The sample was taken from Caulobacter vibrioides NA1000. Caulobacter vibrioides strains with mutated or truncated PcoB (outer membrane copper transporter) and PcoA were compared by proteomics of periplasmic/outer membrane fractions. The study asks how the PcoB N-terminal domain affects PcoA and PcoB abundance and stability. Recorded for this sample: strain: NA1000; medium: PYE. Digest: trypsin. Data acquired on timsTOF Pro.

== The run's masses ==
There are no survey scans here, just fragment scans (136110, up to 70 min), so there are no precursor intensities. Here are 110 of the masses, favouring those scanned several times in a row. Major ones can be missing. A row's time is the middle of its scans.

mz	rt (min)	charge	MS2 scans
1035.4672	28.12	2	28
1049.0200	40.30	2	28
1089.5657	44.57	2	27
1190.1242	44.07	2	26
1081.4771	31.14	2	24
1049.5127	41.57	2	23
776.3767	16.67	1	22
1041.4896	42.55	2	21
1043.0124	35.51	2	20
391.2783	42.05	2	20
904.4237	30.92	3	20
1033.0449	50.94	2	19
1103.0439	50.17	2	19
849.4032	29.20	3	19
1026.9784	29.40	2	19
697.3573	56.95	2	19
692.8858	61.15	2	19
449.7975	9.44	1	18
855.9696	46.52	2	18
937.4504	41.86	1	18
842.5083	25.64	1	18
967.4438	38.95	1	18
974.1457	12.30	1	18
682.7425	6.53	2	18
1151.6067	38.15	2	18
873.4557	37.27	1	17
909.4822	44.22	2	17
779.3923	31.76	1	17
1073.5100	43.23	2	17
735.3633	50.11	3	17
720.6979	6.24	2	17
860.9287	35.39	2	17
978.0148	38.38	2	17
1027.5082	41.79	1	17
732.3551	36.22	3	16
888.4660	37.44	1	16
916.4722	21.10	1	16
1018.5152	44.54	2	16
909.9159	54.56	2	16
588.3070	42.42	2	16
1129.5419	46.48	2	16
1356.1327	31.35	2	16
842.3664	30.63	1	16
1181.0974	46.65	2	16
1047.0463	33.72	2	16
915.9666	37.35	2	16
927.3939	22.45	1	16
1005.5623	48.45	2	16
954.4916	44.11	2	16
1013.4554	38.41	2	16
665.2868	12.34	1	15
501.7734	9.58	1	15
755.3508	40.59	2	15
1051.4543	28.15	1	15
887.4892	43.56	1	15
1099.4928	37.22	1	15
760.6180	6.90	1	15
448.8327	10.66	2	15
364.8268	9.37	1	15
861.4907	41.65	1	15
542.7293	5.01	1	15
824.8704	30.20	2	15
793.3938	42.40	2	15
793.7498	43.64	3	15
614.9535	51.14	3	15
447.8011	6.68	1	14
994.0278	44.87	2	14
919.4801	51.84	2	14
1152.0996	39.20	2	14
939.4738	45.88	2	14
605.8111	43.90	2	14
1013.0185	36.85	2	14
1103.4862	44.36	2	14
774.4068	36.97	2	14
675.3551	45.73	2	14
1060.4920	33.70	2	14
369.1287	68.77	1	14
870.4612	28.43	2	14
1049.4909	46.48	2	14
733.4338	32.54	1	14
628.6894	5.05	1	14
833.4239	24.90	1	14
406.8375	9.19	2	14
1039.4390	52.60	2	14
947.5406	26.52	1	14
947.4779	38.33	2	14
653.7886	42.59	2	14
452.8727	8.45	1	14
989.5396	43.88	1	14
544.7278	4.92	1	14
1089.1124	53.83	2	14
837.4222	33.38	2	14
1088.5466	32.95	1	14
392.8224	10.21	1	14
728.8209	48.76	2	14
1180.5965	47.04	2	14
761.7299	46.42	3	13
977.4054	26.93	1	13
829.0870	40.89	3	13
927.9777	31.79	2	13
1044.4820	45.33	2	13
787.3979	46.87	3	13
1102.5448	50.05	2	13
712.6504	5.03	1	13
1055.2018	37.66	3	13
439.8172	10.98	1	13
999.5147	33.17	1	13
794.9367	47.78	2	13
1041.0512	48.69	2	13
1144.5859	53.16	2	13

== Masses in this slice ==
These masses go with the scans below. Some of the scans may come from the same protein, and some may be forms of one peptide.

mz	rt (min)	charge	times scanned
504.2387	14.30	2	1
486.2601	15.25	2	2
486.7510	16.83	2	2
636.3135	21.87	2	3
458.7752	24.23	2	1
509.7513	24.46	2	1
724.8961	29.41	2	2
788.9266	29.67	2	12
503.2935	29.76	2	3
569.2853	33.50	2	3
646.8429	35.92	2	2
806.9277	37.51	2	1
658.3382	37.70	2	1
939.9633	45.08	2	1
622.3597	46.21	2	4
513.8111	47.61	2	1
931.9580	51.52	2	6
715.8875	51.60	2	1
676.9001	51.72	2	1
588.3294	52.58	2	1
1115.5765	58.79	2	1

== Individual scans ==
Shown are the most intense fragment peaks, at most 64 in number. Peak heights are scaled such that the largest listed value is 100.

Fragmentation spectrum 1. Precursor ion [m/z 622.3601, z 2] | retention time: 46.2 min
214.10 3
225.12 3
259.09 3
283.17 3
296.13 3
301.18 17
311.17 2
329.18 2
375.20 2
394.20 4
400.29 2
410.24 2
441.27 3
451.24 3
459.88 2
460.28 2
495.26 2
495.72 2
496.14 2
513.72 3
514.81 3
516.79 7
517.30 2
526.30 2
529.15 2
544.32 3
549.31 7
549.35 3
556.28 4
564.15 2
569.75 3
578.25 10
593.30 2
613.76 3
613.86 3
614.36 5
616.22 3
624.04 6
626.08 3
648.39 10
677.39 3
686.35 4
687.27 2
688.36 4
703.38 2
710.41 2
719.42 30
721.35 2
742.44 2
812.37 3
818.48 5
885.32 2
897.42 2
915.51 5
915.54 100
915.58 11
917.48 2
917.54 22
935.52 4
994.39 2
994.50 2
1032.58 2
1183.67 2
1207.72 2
Best hit: ASGLPVAVGFGIR
Reliability: near certain
Source protein: Tryptophan synthase alpha chain (trpA, B8H661)
What each peak is:
y(5): 549.31
y(6): 648.39
y(7): 719.42
y(8): 818.48
y(9): 915.54
y(10)++: 514.81
b(4): 329.18
b(4)-H2O: 311.17
b(8)-H2O: 677.39
a(4): 301.18
internal AVGF: 375.20

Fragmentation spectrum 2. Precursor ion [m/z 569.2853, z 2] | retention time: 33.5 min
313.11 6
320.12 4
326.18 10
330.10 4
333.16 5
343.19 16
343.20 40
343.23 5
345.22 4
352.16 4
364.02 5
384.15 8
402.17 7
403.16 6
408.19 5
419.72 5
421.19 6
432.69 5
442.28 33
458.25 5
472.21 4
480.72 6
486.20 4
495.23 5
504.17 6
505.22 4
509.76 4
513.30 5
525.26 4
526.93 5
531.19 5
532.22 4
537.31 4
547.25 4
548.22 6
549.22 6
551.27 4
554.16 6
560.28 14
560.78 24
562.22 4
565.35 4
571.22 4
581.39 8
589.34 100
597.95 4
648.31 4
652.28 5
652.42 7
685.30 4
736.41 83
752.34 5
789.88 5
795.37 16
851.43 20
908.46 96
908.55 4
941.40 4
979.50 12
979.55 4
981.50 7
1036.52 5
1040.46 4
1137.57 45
Best hit: TGAGDFFVPAR
Reliability: near certain
Source protein: IAA acetyltransferase (CCNA_02074, A0A0H3C9G2)
What each peak is:
y(4): 442.28
y(5): 589.34
y(6): 736.41
y(7): 851.43
y(8): 908.46
y(9): 979.50
y(10): 1036.52
b(5): 402.17
b(8): 795.37
y(3)-NH3: 326.18
y(10)-H2O++: 509.76
b(5)-H2O: 384.15
precursor-H2O++: 560.28
precursor-NH3++: 560.78
precursor: 1137.57

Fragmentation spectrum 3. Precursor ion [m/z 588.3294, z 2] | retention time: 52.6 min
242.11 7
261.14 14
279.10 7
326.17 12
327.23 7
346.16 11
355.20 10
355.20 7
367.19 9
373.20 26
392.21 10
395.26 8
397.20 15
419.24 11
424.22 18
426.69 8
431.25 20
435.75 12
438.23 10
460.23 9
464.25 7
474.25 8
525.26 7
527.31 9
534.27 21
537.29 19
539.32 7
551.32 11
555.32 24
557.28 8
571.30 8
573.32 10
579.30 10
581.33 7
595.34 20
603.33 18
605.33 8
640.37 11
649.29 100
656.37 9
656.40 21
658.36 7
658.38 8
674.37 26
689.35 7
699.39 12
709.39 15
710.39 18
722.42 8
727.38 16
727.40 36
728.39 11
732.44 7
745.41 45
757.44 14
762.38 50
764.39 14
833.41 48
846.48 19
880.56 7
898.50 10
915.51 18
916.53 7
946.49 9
Best hit: SALTSLTAIGLE
Reliability: near certain
Source protein: YicC-family protein (CCNA_01752, A0A0H3C858)
What each peak is:
y(2): 261.14
y(4): 431.25
y(6): 603.33
b(4): 373.20
b(5): 460.23
b(6): 573.32
b(7): 674.37
b(8): 745.41
b(10): 915.51
b(4)-H2O: 355.20
b(6)-H2O: 555.32
b(7)-H2O: 656.37
b(8)-H2O: 727.40

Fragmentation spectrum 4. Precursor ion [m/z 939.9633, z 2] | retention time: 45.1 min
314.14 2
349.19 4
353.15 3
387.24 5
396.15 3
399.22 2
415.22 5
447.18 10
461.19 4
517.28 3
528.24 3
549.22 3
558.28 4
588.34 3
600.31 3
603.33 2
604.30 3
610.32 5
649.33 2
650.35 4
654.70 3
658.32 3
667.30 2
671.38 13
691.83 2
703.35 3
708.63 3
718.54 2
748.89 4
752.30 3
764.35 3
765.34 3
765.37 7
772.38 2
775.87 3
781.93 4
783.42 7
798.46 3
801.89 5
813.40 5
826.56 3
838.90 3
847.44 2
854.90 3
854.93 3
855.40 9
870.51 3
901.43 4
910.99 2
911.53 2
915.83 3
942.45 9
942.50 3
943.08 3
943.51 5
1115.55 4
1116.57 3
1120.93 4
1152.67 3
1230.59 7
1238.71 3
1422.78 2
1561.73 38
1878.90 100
Best hit: LGFPFSDPM[+15.9949]AEGPTIQR
Reliability: likely
Source protein: Tryptophan synthase alpha chain (trpA, B8H661), if the peptide is right
What each peak is:
y(6): 671.38
y(10): 1115.55
y(10)++: 558.28
y(11): 1230.59
y(14): 1561.73
y(15)++: 854.90
b(6): 649.33
precursor: 1878.90
internal PFSD: 447.18

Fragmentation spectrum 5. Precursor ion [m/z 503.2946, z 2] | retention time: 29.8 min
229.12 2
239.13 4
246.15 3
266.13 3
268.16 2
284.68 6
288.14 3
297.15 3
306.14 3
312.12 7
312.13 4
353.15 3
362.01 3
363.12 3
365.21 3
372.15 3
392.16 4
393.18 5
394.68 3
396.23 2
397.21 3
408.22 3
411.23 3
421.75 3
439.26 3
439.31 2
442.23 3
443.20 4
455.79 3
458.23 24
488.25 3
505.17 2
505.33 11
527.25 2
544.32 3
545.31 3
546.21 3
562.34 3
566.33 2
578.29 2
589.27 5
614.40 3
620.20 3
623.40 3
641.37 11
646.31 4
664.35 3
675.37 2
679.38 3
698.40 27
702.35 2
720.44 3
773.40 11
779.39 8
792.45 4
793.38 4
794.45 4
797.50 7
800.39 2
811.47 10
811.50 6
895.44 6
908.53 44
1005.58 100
Best hit: PPIGPALGQR
Reliability: near certain
Source protein: Large ribosomal subunit protein uL11 (rplK, B8H0P4)
What each peak is:
y(5): 544.32
y(6): 641.37
y(7): 698.40
y(8): 811.47
y(9): 908.53
b(4): 365.21
y(8)-NH3: 794.45
precursor: 1005.58

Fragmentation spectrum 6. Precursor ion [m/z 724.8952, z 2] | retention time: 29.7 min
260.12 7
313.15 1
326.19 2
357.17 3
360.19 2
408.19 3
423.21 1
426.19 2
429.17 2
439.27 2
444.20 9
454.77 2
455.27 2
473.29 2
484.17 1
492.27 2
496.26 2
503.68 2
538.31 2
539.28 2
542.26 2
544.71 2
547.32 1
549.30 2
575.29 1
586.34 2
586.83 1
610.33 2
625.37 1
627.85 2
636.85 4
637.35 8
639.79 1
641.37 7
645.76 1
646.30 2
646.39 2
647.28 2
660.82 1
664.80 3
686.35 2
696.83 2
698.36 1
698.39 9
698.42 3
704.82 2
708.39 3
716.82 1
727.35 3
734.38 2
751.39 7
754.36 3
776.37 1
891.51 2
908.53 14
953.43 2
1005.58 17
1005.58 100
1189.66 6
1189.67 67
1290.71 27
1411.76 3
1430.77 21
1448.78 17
Against scan 5, the neutral mass is about 443.20 Da heavier. Recurring here: that scan's y(6), y(7) and y(9).
Best hit: SATPSPPIGPALGQR
Reliability: near certain
Source protein: Large ribosomal subunit protein uL11 (rplK, B8H0P4)
What each peak is:
y(3): 360.19
y(4): 473.29
y(6): 641.37
y(7): 698.39
y(9): 908.53
y(9)++: 454.77
y(10): 1005.58
y(12): 1189.67
y(13): 1290.71
b(3): 260.12
b(4): 357.17
b(5): 444.20
b(8): 751.39
y(4)-H2O: 455.27
y(9)-NH3: 891.51
y(11)-NH3++: 538.31
y(12)-NH3++: 586.83
y(13)-H2O++: 636.85
y(13)-NH3++: 637.35
b(5)-H2O: 426.19
precursor: 1448.78
internal PSPPIG: 549.30

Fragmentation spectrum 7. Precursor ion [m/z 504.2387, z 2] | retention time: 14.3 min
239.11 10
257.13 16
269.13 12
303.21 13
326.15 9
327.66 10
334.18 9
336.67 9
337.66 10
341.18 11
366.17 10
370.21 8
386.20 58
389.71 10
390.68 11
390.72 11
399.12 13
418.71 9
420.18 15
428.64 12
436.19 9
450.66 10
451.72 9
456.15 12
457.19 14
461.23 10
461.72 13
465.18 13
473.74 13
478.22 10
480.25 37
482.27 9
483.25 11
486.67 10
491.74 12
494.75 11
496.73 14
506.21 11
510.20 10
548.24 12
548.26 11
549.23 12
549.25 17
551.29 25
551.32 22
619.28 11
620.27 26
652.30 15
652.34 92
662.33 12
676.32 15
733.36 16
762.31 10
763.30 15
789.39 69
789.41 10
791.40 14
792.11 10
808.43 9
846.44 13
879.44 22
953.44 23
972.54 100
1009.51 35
Best hit: SMHTAAAYR
Reliability: near certain
Source protein: IAA acetyltransferase (CCNA_02074, A0A0H3C9G2)
What each peak is:
y(4): 480.25
y(5): 551.29
y(6): 652.34
y(7): 789.39
b(4): 457.19
y(7)-H2O++: 386.20
y(8)-H2O++: 451.72
b(5)-H2O: 510.20

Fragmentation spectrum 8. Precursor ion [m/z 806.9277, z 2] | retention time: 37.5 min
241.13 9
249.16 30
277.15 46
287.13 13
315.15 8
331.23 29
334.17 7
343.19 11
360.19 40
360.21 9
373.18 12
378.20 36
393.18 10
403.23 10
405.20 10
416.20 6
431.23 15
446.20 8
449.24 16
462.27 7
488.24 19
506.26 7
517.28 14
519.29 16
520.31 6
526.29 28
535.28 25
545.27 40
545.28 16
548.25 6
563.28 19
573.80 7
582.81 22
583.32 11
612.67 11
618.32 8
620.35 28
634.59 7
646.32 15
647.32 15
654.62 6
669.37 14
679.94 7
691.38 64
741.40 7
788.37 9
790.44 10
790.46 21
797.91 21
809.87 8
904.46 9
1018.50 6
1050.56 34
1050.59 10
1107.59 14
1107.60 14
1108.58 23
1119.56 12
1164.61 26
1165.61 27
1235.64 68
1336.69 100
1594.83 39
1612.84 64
Best hit: YLTAGGPYVATGMIAK
Reliability: near certain
Source protein: YicC-family protein (CCNA_01752, A0A0H3C858)
What each peak is:
y(3): 331.23
y(4): 462.27
y(5): 519.29
y(6): 620.35
y(7): 691.38
y(8): 790.44
y(10): 1050.56
y(11): 1107.59
y(12): 1164.61
y(12)++: 582.81
y(13): 1235.64
y(13)++: 618.32
y(14): 1336.69
b(2): 277.15
b(3): 378.20
b(4): 449.24
b(5): 506.26
b(6): 563.28
y(10)-NH3++: 517.28
y(11)-H2O++: 545.28
y(12)-H2O++: 573.80
b(3)-H2O: 360.19
b(4)-H2O: 431.23
b(5)-H2O: 488.24
b(6)-H2O: 545.27
b(9)-H2O: 904.46
a(2): 249.16
a(6): 535.28
precursor-H2O++: 797.91
precursor: 1612.84
internal YVA: 334.17
internal LTAG: 343.19
y(12) isotope: 1165.61

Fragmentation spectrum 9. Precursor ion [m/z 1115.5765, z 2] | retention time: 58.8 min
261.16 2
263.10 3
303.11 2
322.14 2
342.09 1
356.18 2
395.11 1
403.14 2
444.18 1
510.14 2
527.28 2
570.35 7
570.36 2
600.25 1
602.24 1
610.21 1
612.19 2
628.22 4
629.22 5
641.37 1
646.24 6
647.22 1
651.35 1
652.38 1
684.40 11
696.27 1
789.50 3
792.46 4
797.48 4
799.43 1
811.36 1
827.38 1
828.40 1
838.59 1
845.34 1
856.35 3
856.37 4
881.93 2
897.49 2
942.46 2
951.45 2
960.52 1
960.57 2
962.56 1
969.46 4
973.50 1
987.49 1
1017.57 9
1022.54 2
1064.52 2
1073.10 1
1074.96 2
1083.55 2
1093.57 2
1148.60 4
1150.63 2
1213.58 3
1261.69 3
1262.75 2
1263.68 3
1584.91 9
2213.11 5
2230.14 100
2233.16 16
Best hit: EGDQDTPIILMGYLNPVLNK
Reliability: near certain
Source protein: Tryptophan synthase alpha chain (trpA, B8H661)
What each peak is:
y(2): 261.16
y(5): 570.36
y(6): 684.40
y(7): 797.48
y(9): 1017.57
y(10): 1148.60
y(11): 1261.69
y(14): 1584.91
y(18)++: 1022.54
b(6): 646.24
b(8): 856.37
b(9): 969.46
b(11): 1213.58
b(6)-H2O: 628.22
b(9)-H2O: 951.45
b(10)-H2O: 1064.52
precursor: 2230.14

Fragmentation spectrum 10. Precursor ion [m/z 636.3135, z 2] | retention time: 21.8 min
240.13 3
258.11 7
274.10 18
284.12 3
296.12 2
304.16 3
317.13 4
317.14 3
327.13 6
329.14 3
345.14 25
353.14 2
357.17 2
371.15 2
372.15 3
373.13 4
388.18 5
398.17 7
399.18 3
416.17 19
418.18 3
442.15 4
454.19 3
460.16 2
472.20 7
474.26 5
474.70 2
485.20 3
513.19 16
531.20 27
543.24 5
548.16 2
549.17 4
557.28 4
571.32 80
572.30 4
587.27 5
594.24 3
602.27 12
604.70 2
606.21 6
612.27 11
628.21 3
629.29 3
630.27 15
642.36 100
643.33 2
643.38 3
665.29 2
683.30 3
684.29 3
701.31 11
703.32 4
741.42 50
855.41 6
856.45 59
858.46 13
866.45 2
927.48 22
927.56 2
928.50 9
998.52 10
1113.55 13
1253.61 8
Best hit: SADAADVAPAVER
Reliability: near certain
Source protein: Tryptophan synthase alpha chain (trpA, B8H661)
What each peak is:
y(2): 304.16
y(4): 474.26
y(5): 571.32
y(6): 642.36
y(7): 741.42
y(8): 856.45
y(9): 927.48
y(10): 998.52
y(11): 1113.55
y(11)++: 557.28
b(3): 274.10
b(4): 345.14
b(5): 416.17
b(6): 531.20
b(7): 630.27
b(8): 701.31
b(4)-H2O: 327.13
b(5)-H2O: 398.17
b(6)-H2O: 513.19
b(7)-H2O: 612.27
b(8)-H2O: 683.30
a(4): 317.14
a(5): 388.18
a(7): 602.27
internal ADA: 258.11
internal DAAD: 373.13

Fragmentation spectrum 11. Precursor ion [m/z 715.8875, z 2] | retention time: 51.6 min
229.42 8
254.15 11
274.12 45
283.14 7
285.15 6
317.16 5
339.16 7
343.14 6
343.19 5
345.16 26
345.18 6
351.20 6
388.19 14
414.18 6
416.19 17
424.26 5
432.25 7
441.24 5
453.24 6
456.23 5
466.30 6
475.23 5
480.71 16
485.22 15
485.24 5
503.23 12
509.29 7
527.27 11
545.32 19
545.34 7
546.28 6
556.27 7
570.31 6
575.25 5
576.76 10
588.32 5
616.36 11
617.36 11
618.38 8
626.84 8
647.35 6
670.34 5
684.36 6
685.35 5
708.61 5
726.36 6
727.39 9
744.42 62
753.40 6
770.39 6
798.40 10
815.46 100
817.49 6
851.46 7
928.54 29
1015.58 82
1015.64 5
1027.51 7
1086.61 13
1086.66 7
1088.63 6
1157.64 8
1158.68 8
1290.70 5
Best hit: AAMAASIAQALDGLK
Reliability: near certain
Source protein: YicC-family protein (CCNA_01752, A0A0H3C858)
What each peak is:
y(4): 432.25
y(5): 545.32
y(6): 616.36
y(7): 744.42
y(8): 815.46
y(9): 928.54
y(10): 1015.58
y(11): 1086.61
y(12): 1157.64
b(3): 274.12
b(4): 345.16
b(5): 416.19
b(6): 503.23
y(7)-NH3: 727.39
b(6)-H2O: 485.22
a(6): 475.23
internal AASI: 343.19

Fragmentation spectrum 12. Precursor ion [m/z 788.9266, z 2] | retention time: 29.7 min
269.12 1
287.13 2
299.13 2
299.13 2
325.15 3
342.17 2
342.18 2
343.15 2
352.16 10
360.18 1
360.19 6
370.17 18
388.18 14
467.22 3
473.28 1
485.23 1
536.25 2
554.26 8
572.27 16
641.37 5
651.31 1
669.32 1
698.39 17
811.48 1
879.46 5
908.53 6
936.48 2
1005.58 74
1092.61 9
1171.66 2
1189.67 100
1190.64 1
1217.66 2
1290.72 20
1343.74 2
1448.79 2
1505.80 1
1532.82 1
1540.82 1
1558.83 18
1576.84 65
Against scan 6, the neutral mass is about 128.06 Da heavier. Recurring here: that scan's y(4), y(6), y(7), y(9), y(10), y(12) and y(13). Shifted by that mass: scan 6's b(3) to 388.18 (b(5) here), b(4) to 485.23 (b(6) here), b(5) to 572.27 (b(7) here), b(8) to 879.46 (b(10) here).
Best hit: AGSATPSPPIGPALGQR
Reliability: near certain
Source protein: Large ribosomal subunit protein uL11 (rplK, B8H0P4)
What each peak is:
y(4): 473.28
y(6): 641.37
y(7): 698.39
y(8): 811.48
y(9): 908.53
y(10): 1005.58
y(11): 1092.61
y(12): 1189.67
y(13): 1290.72
y(15): 1448.79
y(16): 1505.80
b(4): 287.13
b(5): 388.18
b(6): 485.23
b(7): 572.27
b(8): 669.32
b(10): 879.46
b(11): 936.48
b(14): 1217.66
y(12)-H2O: 1171.66
y(14)-H2O: 1343.74
b(4)-H2O: 269.12
b(5)-H2O: 370.17
b(6)-H2O: 467.22
b(7)-H2O: 554.26
b(8)-H2O: 651.31
precursor: 1576.84

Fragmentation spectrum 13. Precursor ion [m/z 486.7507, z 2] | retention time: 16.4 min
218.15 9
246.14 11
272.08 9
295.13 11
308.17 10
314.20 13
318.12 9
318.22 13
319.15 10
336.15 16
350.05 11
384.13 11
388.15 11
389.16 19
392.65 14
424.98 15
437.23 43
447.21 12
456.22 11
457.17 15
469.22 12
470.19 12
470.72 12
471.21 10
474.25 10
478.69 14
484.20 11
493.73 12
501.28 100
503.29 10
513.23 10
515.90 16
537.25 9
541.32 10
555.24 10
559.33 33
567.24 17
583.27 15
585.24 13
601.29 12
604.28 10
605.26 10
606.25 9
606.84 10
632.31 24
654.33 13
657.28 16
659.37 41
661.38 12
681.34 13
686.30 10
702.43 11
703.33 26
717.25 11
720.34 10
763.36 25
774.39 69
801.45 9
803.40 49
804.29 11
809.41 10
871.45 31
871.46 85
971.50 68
Best hit: TPDQ[+0.9840]AAAVAK
Reliability: likely
Source protein: Tryptophan synthase alpha chain (trpA, B8H661), if the peptide is right
What each peak is:
y(2): 218.15
y(7): 659.37
y(8): 774.39
y(9): 871.45
b(6): 585.24
b(6)-H2O: 567.24

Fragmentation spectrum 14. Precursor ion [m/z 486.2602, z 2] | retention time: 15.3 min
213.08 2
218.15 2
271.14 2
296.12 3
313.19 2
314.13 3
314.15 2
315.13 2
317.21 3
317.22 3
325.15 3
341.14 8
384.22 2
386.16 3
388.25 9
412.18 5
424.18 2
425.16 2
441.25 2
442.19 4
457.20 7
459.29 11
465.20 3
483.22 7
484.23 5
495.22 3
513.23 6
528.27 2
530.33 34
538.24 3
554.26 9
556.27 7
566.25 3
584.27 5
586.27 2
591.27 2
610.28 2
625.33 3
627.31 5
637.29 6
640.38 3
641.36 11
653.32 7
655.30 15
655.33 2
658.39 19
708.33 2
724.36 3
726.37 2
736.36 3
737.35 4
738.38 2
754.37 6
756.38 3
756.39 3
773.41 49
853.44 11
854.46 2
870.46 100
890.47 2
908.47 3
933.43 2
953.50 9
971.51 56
Best hit: TPDQAAAVAK
Reliability: near certain
Source protein: Tryptophan synthase alpha chain (trpA, B8H661)
What each peak is:
y(2): 218.15
y(3): 317.22
y(4): 388.25
y(5): 459.29
y(6): 530.33
y(7): 658.39
y(8): 773.41
y(9): 870.46
b(3): 314.13
b(4): 442.19
b(5): 513.23
b(6): 584.27
b(7): 655.30
b(8): 754.37
y(7)-NH3: 641.36
y(8)-NH3: 756.39
y(9)-NH3: 853.44
b(3)-H2O: 296.12
b(4)-H2O: 424.18
b(4)-NH3: 425.16
b(5)-H2O: 495.22
b(6)-H2O: 566.25
b(7)-H2O: 637.29
b(8)-H2O: 736.36
b(8)-NH3: 737.35
a(6): 556.27
a(7): 627.31
precursor: 971.51
internal PD: 213.08
internal QAA: 271.14
internal AAAV: 313.19
internal DQA: 315.13
internal PDQ: 341.14
internal DQAA: 386.16
internal PDQA: 412.18
internal PDQAA: 483.22
internal PDQAAA: 554.26

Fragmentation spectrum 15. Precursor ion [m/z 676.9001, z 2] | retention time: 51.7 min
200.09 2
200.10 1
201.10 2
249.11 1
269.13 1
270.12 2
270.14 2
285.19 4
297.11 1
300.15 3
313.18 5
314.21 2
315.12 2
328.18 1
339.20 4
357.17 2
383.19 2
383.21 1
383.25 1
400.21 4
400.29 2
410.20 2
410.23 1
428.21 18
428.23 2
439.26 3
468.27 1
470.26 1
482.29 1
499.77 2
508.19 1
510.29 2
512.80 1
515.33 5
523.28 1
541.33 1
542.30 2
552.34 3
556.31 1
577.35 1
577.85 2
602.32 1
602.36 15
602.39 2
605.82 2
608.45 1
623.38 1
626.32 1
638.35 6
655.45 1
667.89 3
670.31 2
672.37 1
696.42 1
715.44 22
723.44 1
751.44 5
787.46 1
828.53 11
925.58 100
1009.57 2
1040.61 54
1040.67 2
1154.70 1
Best hit: GAALDPILSGLVAR
Reliability: near certain
Source protein: YicC-family protein (CCNA_01752, A0A0H3C858)
What each peak is:
y(5): 515.33
y(6): 602.36
y(7): 715.44
y(8): 828.53
y(9): 925.58
y(10): 1040.61
y(11)++: 577.35
b(3): 200.10
b(4): 313.18
b(5): 428.21
b(7): 638.35
b(8): 751.44
b(5)-H2O: 410.20
a(4): 285.19
a(5): 400.21
precursor-H2O++: 667.89
internal ILS: 314.21
y(11)++ isotope: 577.85

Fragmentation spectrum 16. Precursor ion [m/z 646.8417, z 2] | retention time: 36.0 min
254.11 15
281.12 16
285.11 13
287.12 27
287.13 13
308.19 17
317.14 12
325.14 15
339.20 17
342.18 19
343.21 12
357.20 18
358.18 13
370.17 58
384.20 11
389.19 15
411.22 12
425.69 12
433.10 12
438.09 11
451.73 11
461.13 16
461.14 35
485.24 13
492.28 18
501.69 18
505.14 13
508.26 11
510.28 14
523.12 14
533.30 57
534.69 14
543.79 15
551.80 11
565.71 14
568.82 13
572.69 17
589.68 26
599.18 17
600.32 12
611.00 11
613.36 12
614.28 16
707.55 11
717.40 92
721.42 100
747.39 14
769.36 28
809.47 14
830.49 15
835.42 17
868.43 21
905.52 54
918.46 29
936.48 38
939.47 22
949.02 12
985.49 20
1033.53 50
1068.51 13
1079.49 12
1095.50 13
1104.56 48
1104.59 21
Against scan 12, this peptide measures about 284.17 Da lighter. Shared peaks include scan 12's b(4), b(6) and b(11). Moved by the same mass: that scan's y(10) to 721.42 (y(8) here).
Best hit: AGSATPSPPIGPALG
Reliability: near certain
Source protein: Large ribosomal subunit protein uL11 (rplK, B8H0P4)
What each peak is:
y(8): 721.42
y(10): 905.52
b(4): 287.13
b(6): 485.24
b(11): 936.48
b(12): 1033.53
b(13): 1104.56
b(5)-H2O: 370.17
b(11)-H2O: 918.46
internal PPI: 308.19
internal GSAT: 317.14
internal PSPPI: 492.28
internal PPIGPA: 533.30

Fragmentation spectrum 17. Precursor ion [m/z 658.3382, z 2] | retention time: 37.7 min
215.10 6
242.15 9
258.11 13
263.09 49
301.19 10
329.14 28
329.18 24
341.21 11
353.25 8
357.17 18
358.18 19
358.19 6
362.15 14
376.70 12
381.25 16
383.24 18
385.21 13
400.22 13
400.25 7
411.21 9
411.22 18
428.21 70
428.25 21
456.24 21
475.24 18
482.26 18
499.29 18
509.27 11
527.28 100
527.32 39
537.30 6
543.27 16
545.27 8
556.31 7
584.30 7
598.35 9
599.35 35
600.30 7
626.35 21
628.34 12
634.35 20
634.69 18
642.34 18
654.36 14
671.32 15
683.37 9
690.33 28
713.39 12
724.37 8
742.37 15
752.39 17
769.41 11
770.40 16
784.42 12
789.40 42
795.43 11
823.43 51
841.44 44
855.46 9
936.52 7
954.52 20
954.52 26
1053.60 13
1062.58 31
Best hit: VADAAVVGSALVDE
Reliability: near certain
Source protein: Tryptophan synthase alpha chain (trpA, B8H661)
What each peak is:
y(2): 263.09
y(3): 362.15
y(4): 475.24
y(7): 690.33
y(8): 789.40
b(4): 357.17
b(5): 428.21
b(6): 527.28
b(7): 626.35
b(8): 683.37
b(9): 770.40
b(10): 841.44
b(11): 954.52
b(12): 1053.60
b(6)-H2O: 509.27
b(9)-H2O: 752.39
b(10)-H2O: 823.43
b(11)-H2O: 936.52
a(4): 329.18
a(5): 400.22
a(6): 499.29
a(7): 598.35
internal VD: 215.10
internal AAV: 242.15
internal ADA: 258.11
internal ADAA: 329.14
internal AAVV: 341.21

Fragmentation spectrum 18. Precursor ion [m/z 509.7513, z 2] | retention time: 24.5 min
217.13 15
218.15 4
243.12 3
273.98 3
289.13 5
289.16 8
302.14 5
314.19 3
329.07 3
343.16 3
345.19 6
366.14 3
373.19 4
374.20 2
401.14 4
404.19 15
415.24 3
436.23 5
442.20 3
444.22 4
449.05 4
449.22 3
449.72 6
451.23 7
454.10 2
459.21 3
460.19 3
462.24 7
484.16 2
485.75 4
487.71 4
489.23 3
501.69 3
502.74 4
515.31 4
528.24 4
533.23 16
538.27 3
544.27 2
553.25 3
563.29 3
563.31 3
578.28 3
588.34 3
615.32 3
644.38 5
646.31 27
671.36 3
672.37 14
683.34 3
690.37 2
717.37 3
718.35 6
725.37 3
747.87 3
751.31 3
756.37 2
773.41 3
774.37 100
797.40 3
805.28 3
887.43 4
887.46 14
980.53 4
Best hit: MIGALEDGGR
Reliability: near certain
Source protein: Integration host factor subunit beta (ihfB, B8H6A5)
What each peak is:
y(3): 289.16
y(4): 404.19
y(5): 533.23
y(6): 646.31
y(8): 774.37
y(9): 887.46
b(4): 373.19
b(6): 615.32
y(8)-H2O: 756.37
a(2): 217.13

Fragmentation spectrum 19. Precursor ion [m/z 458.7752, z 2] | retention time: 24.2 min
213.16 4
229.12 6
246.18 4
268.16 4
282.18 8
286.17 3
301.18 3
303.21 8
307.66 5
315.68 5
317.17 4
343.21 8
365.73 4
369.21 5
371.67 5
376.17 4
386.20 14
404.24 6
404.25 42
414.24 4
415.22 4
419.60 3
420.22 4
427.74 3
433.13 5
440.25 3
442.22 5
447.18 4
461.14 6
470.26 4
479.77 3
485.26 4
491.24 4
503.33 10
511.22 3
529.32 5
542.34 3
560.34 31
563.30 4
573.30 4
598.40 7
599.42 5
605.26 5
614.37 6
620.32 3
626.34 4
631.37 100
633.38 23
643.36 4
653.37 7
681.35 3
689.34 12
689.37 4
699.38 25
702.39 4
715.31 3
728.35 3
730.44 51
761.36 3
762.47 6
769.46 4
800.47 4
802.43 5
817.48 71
Best hit: VSVAGVTGVK
Reliability: near certain
Source protein: Tryptophan synthase alpha chain (trpA, B8H661)
What each peak is:
y(2): 246.18
y(3): 303.21
y(4): 404.25
y(5): 503.33
y(6): 560.34
y(7): 631.37
y(8): 730.44
y(8)++: 365.73
y(9): 817.48
b(3): 286.17
b(5): 414.24
y(6)-H2O: 542.34
b(8)-H2O: 653.37

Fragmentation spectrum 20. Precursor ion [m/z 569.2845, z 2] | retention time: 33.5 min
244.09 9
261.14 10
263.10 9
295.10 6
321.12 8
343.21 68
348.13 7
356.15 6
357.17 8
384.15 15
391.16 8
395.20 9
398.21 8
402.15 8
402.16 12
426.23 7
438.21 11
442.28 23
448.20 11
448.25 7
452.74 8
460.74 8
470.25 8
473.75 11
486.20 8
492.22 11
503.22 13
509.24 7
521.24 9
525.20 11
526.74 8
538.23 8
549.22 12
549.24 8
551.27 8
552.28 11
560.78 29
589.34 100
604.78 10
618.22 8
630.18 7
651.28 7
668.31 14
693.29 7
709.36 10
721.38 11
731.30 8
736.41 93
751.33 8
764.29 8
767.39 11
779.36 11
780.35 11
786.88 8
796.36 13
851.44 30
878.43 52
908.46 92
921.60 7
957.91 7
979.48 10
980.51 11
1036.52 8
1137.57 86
Same precursor as scan 2 and at about the same time. The peaks in common include scan 2's b(5), y(4), y(5), y(6), y(7), y(8), y(9) and y(10).
Best hit: TGAGDFFVPAR
Reliability: near certain
Source protein: IAA acetyltransferase (CCNA_02074, A0A0H3C9G2)
What each peak is:
y(3): 343.21
y(4): 442.28
y(5): 589.34
y(6): 736.41
y(7): 851.44
y(7)++: 426.23
y(8): 908.46
y(9): 979.48
y(10): 1036.52
b(5): 402.16
b(6): 549.22
b(5)-H2O: 384.15
a(6): 521.24
precursor: 1137.57
internal AGDF: 391.16

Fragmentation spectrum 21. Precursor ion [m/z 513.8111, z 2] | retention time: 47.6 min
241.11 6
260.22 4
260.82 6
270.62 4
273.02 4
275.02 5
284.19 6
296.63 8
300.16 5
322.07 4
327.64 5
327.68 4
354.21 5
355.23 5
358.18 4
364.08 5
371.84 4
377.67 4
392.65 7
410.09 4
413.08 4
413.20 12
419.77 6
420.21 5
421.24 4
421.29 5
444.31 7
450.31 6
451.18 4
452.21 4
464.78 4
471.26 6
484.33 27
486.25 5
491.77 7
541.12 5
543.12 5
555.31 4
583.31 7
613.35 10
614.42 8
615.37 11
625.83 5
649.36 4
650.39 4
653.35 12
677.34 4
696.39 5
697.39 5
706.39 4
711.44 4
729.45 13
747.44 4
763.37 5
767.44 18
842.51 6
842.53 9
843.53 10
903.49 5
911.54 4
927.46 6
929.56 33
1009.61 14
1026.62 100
Best hit: PSLDGLLALK
Reliability: near certain
Source protein: YicC-family protein (CCNA_01752, A0A0H3C858)
What each peak is:
y(4): 444.31
y(6): 614.42
y(7): 729.45
y(8): 842.53
y(9): 929.56
b(4): 413.20
b(6): 583.31
b(7): 696.39
b(8): 767.44
y(7)-H2O: 711.44
y(9)-H2O: 911.54
b(5)-H2O: 452.21
a(6): 555.31
precursor: 1026.62
internal GLL: 284.19
internal GLLA: 355.23

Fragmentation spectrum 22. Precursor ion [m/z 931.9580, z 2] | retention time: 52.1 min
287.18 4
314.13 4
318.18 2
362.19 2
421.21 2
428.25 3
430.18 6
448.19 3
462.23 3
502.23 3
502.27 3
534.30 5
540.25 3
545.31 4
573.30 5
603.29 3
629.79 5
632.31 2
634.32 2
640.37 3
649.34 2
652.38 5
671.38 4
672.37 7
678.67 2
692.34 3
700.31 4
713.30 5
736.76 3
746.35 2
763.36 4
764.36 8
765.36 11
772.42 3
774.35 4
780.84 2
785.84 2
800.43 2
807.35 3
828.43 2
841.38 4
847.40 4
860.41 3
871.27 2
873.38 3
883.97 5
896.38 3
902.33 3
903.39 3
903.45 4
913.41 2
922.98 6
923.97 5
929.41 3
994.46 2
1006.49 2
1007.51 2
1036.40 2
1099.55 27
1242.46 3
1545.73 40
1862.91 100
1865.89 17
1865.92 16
Best hit: LGFPFSDPMAEGPTIQR
Reliability: likely
Source protein: Tryptophan synthase alpha chain (trpA, B8H661), if the peptide is right
What each peak is:
y(6): 671.38
y(7): 800.43
y(10): 1099.55
y(14): 1545.73
b(3): 318.18
b(6): 649.34
b(7): 764.36
b(7)-H2O: 746.35
precursor: 1862.91

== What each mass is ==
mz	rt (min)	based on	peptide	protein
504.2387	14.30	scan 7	SMHTAAAYR	IAA acetyltransferase (A0A0H3C9G2)
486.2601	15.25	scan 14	TPDQAAAVAK	trpA
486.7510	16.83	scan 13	TPDQ[+0.9840]AAAVAK (uncertain)	trpA, if the peptide is right
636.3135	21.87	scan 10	SADAADVAPAVER	trpA
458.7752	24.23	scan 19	VSVAGVTGVK	trpA
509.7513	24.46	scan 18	MIGALEDGGR	ihfB
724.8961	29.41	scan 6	SATPSPPIGPALGQR	rplK
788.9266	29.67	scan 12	AGSATPSPPIGPALGQR	rplK
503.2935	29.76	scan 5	PPIGPALGQR	rplK
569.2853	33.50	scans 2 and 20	TGAGDFFVPAR	IAA acetyltransferase (A0A0H3C9G2)
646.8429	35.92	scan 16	AGSATPSPPIGPALG	rplK
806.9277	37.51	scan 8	YLTAGGPYVATGMIAK	YicC-family protein (A0A0H3C858)
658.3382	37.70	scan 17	VADAAVVGSALVDE	trpA
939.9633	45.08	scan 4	LGFPFSDPM[+15.9949]AEGPTIQR (uncertain)	trpA, if the peptide is right
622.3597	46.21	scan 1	ASGLPVAVGFGIR	trpA
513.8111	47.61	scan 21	PSLDGLLALK	YicC-family protein (A0A0H3C858)
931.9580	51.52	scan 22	LGFPFSDPMAEGPTIQR (uncertain)	trpA, if the peptide is right
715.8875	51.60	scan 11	AAMAASIAQALDGLK	YicC-family protein (A0A0H3C858)
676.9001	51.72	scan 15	GAALDPILSGLVAR	YicC-family protein (A0A0H3C858)
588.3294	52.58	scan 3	SALTSLTAIGLE	YicC-family protein (A0A0H3C858)
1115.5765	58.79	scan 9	EGDQDTPIILMGYLNPVLNK	trpA

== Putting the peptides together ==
- Scans 1, 9, 10, 14, 17 and 19: 6 peptides of Tryptophan synthase alpha chain (trpA, B8H661). These scans cover residues 92-111, 179-201 and 205-241 of its 275 residues. Scans 4, 13 and 22 may belong here too.
- Scans 2, 7 and 20: 2 peptides of IAA acetyltransferase (CCNA_02074, A0A0H3C9G2). These scans cover residues 80-88 and 116-126 of its 156 residues.
- Scans 3, 8, 11, 15 and 21: 5 peptides of YicC-family protein (CCNA_01752, A0A0H3C858). These scans cover residues 88-113, 133-147, 154-167 and 266-277 of its 293 residues.
- Scans 5, 6, 12 and 16: 4 peptides of Large ribosomal subunit protein uL11 (rplK, B8H0P4). These scans cover residues 15-31 of its 143 residues.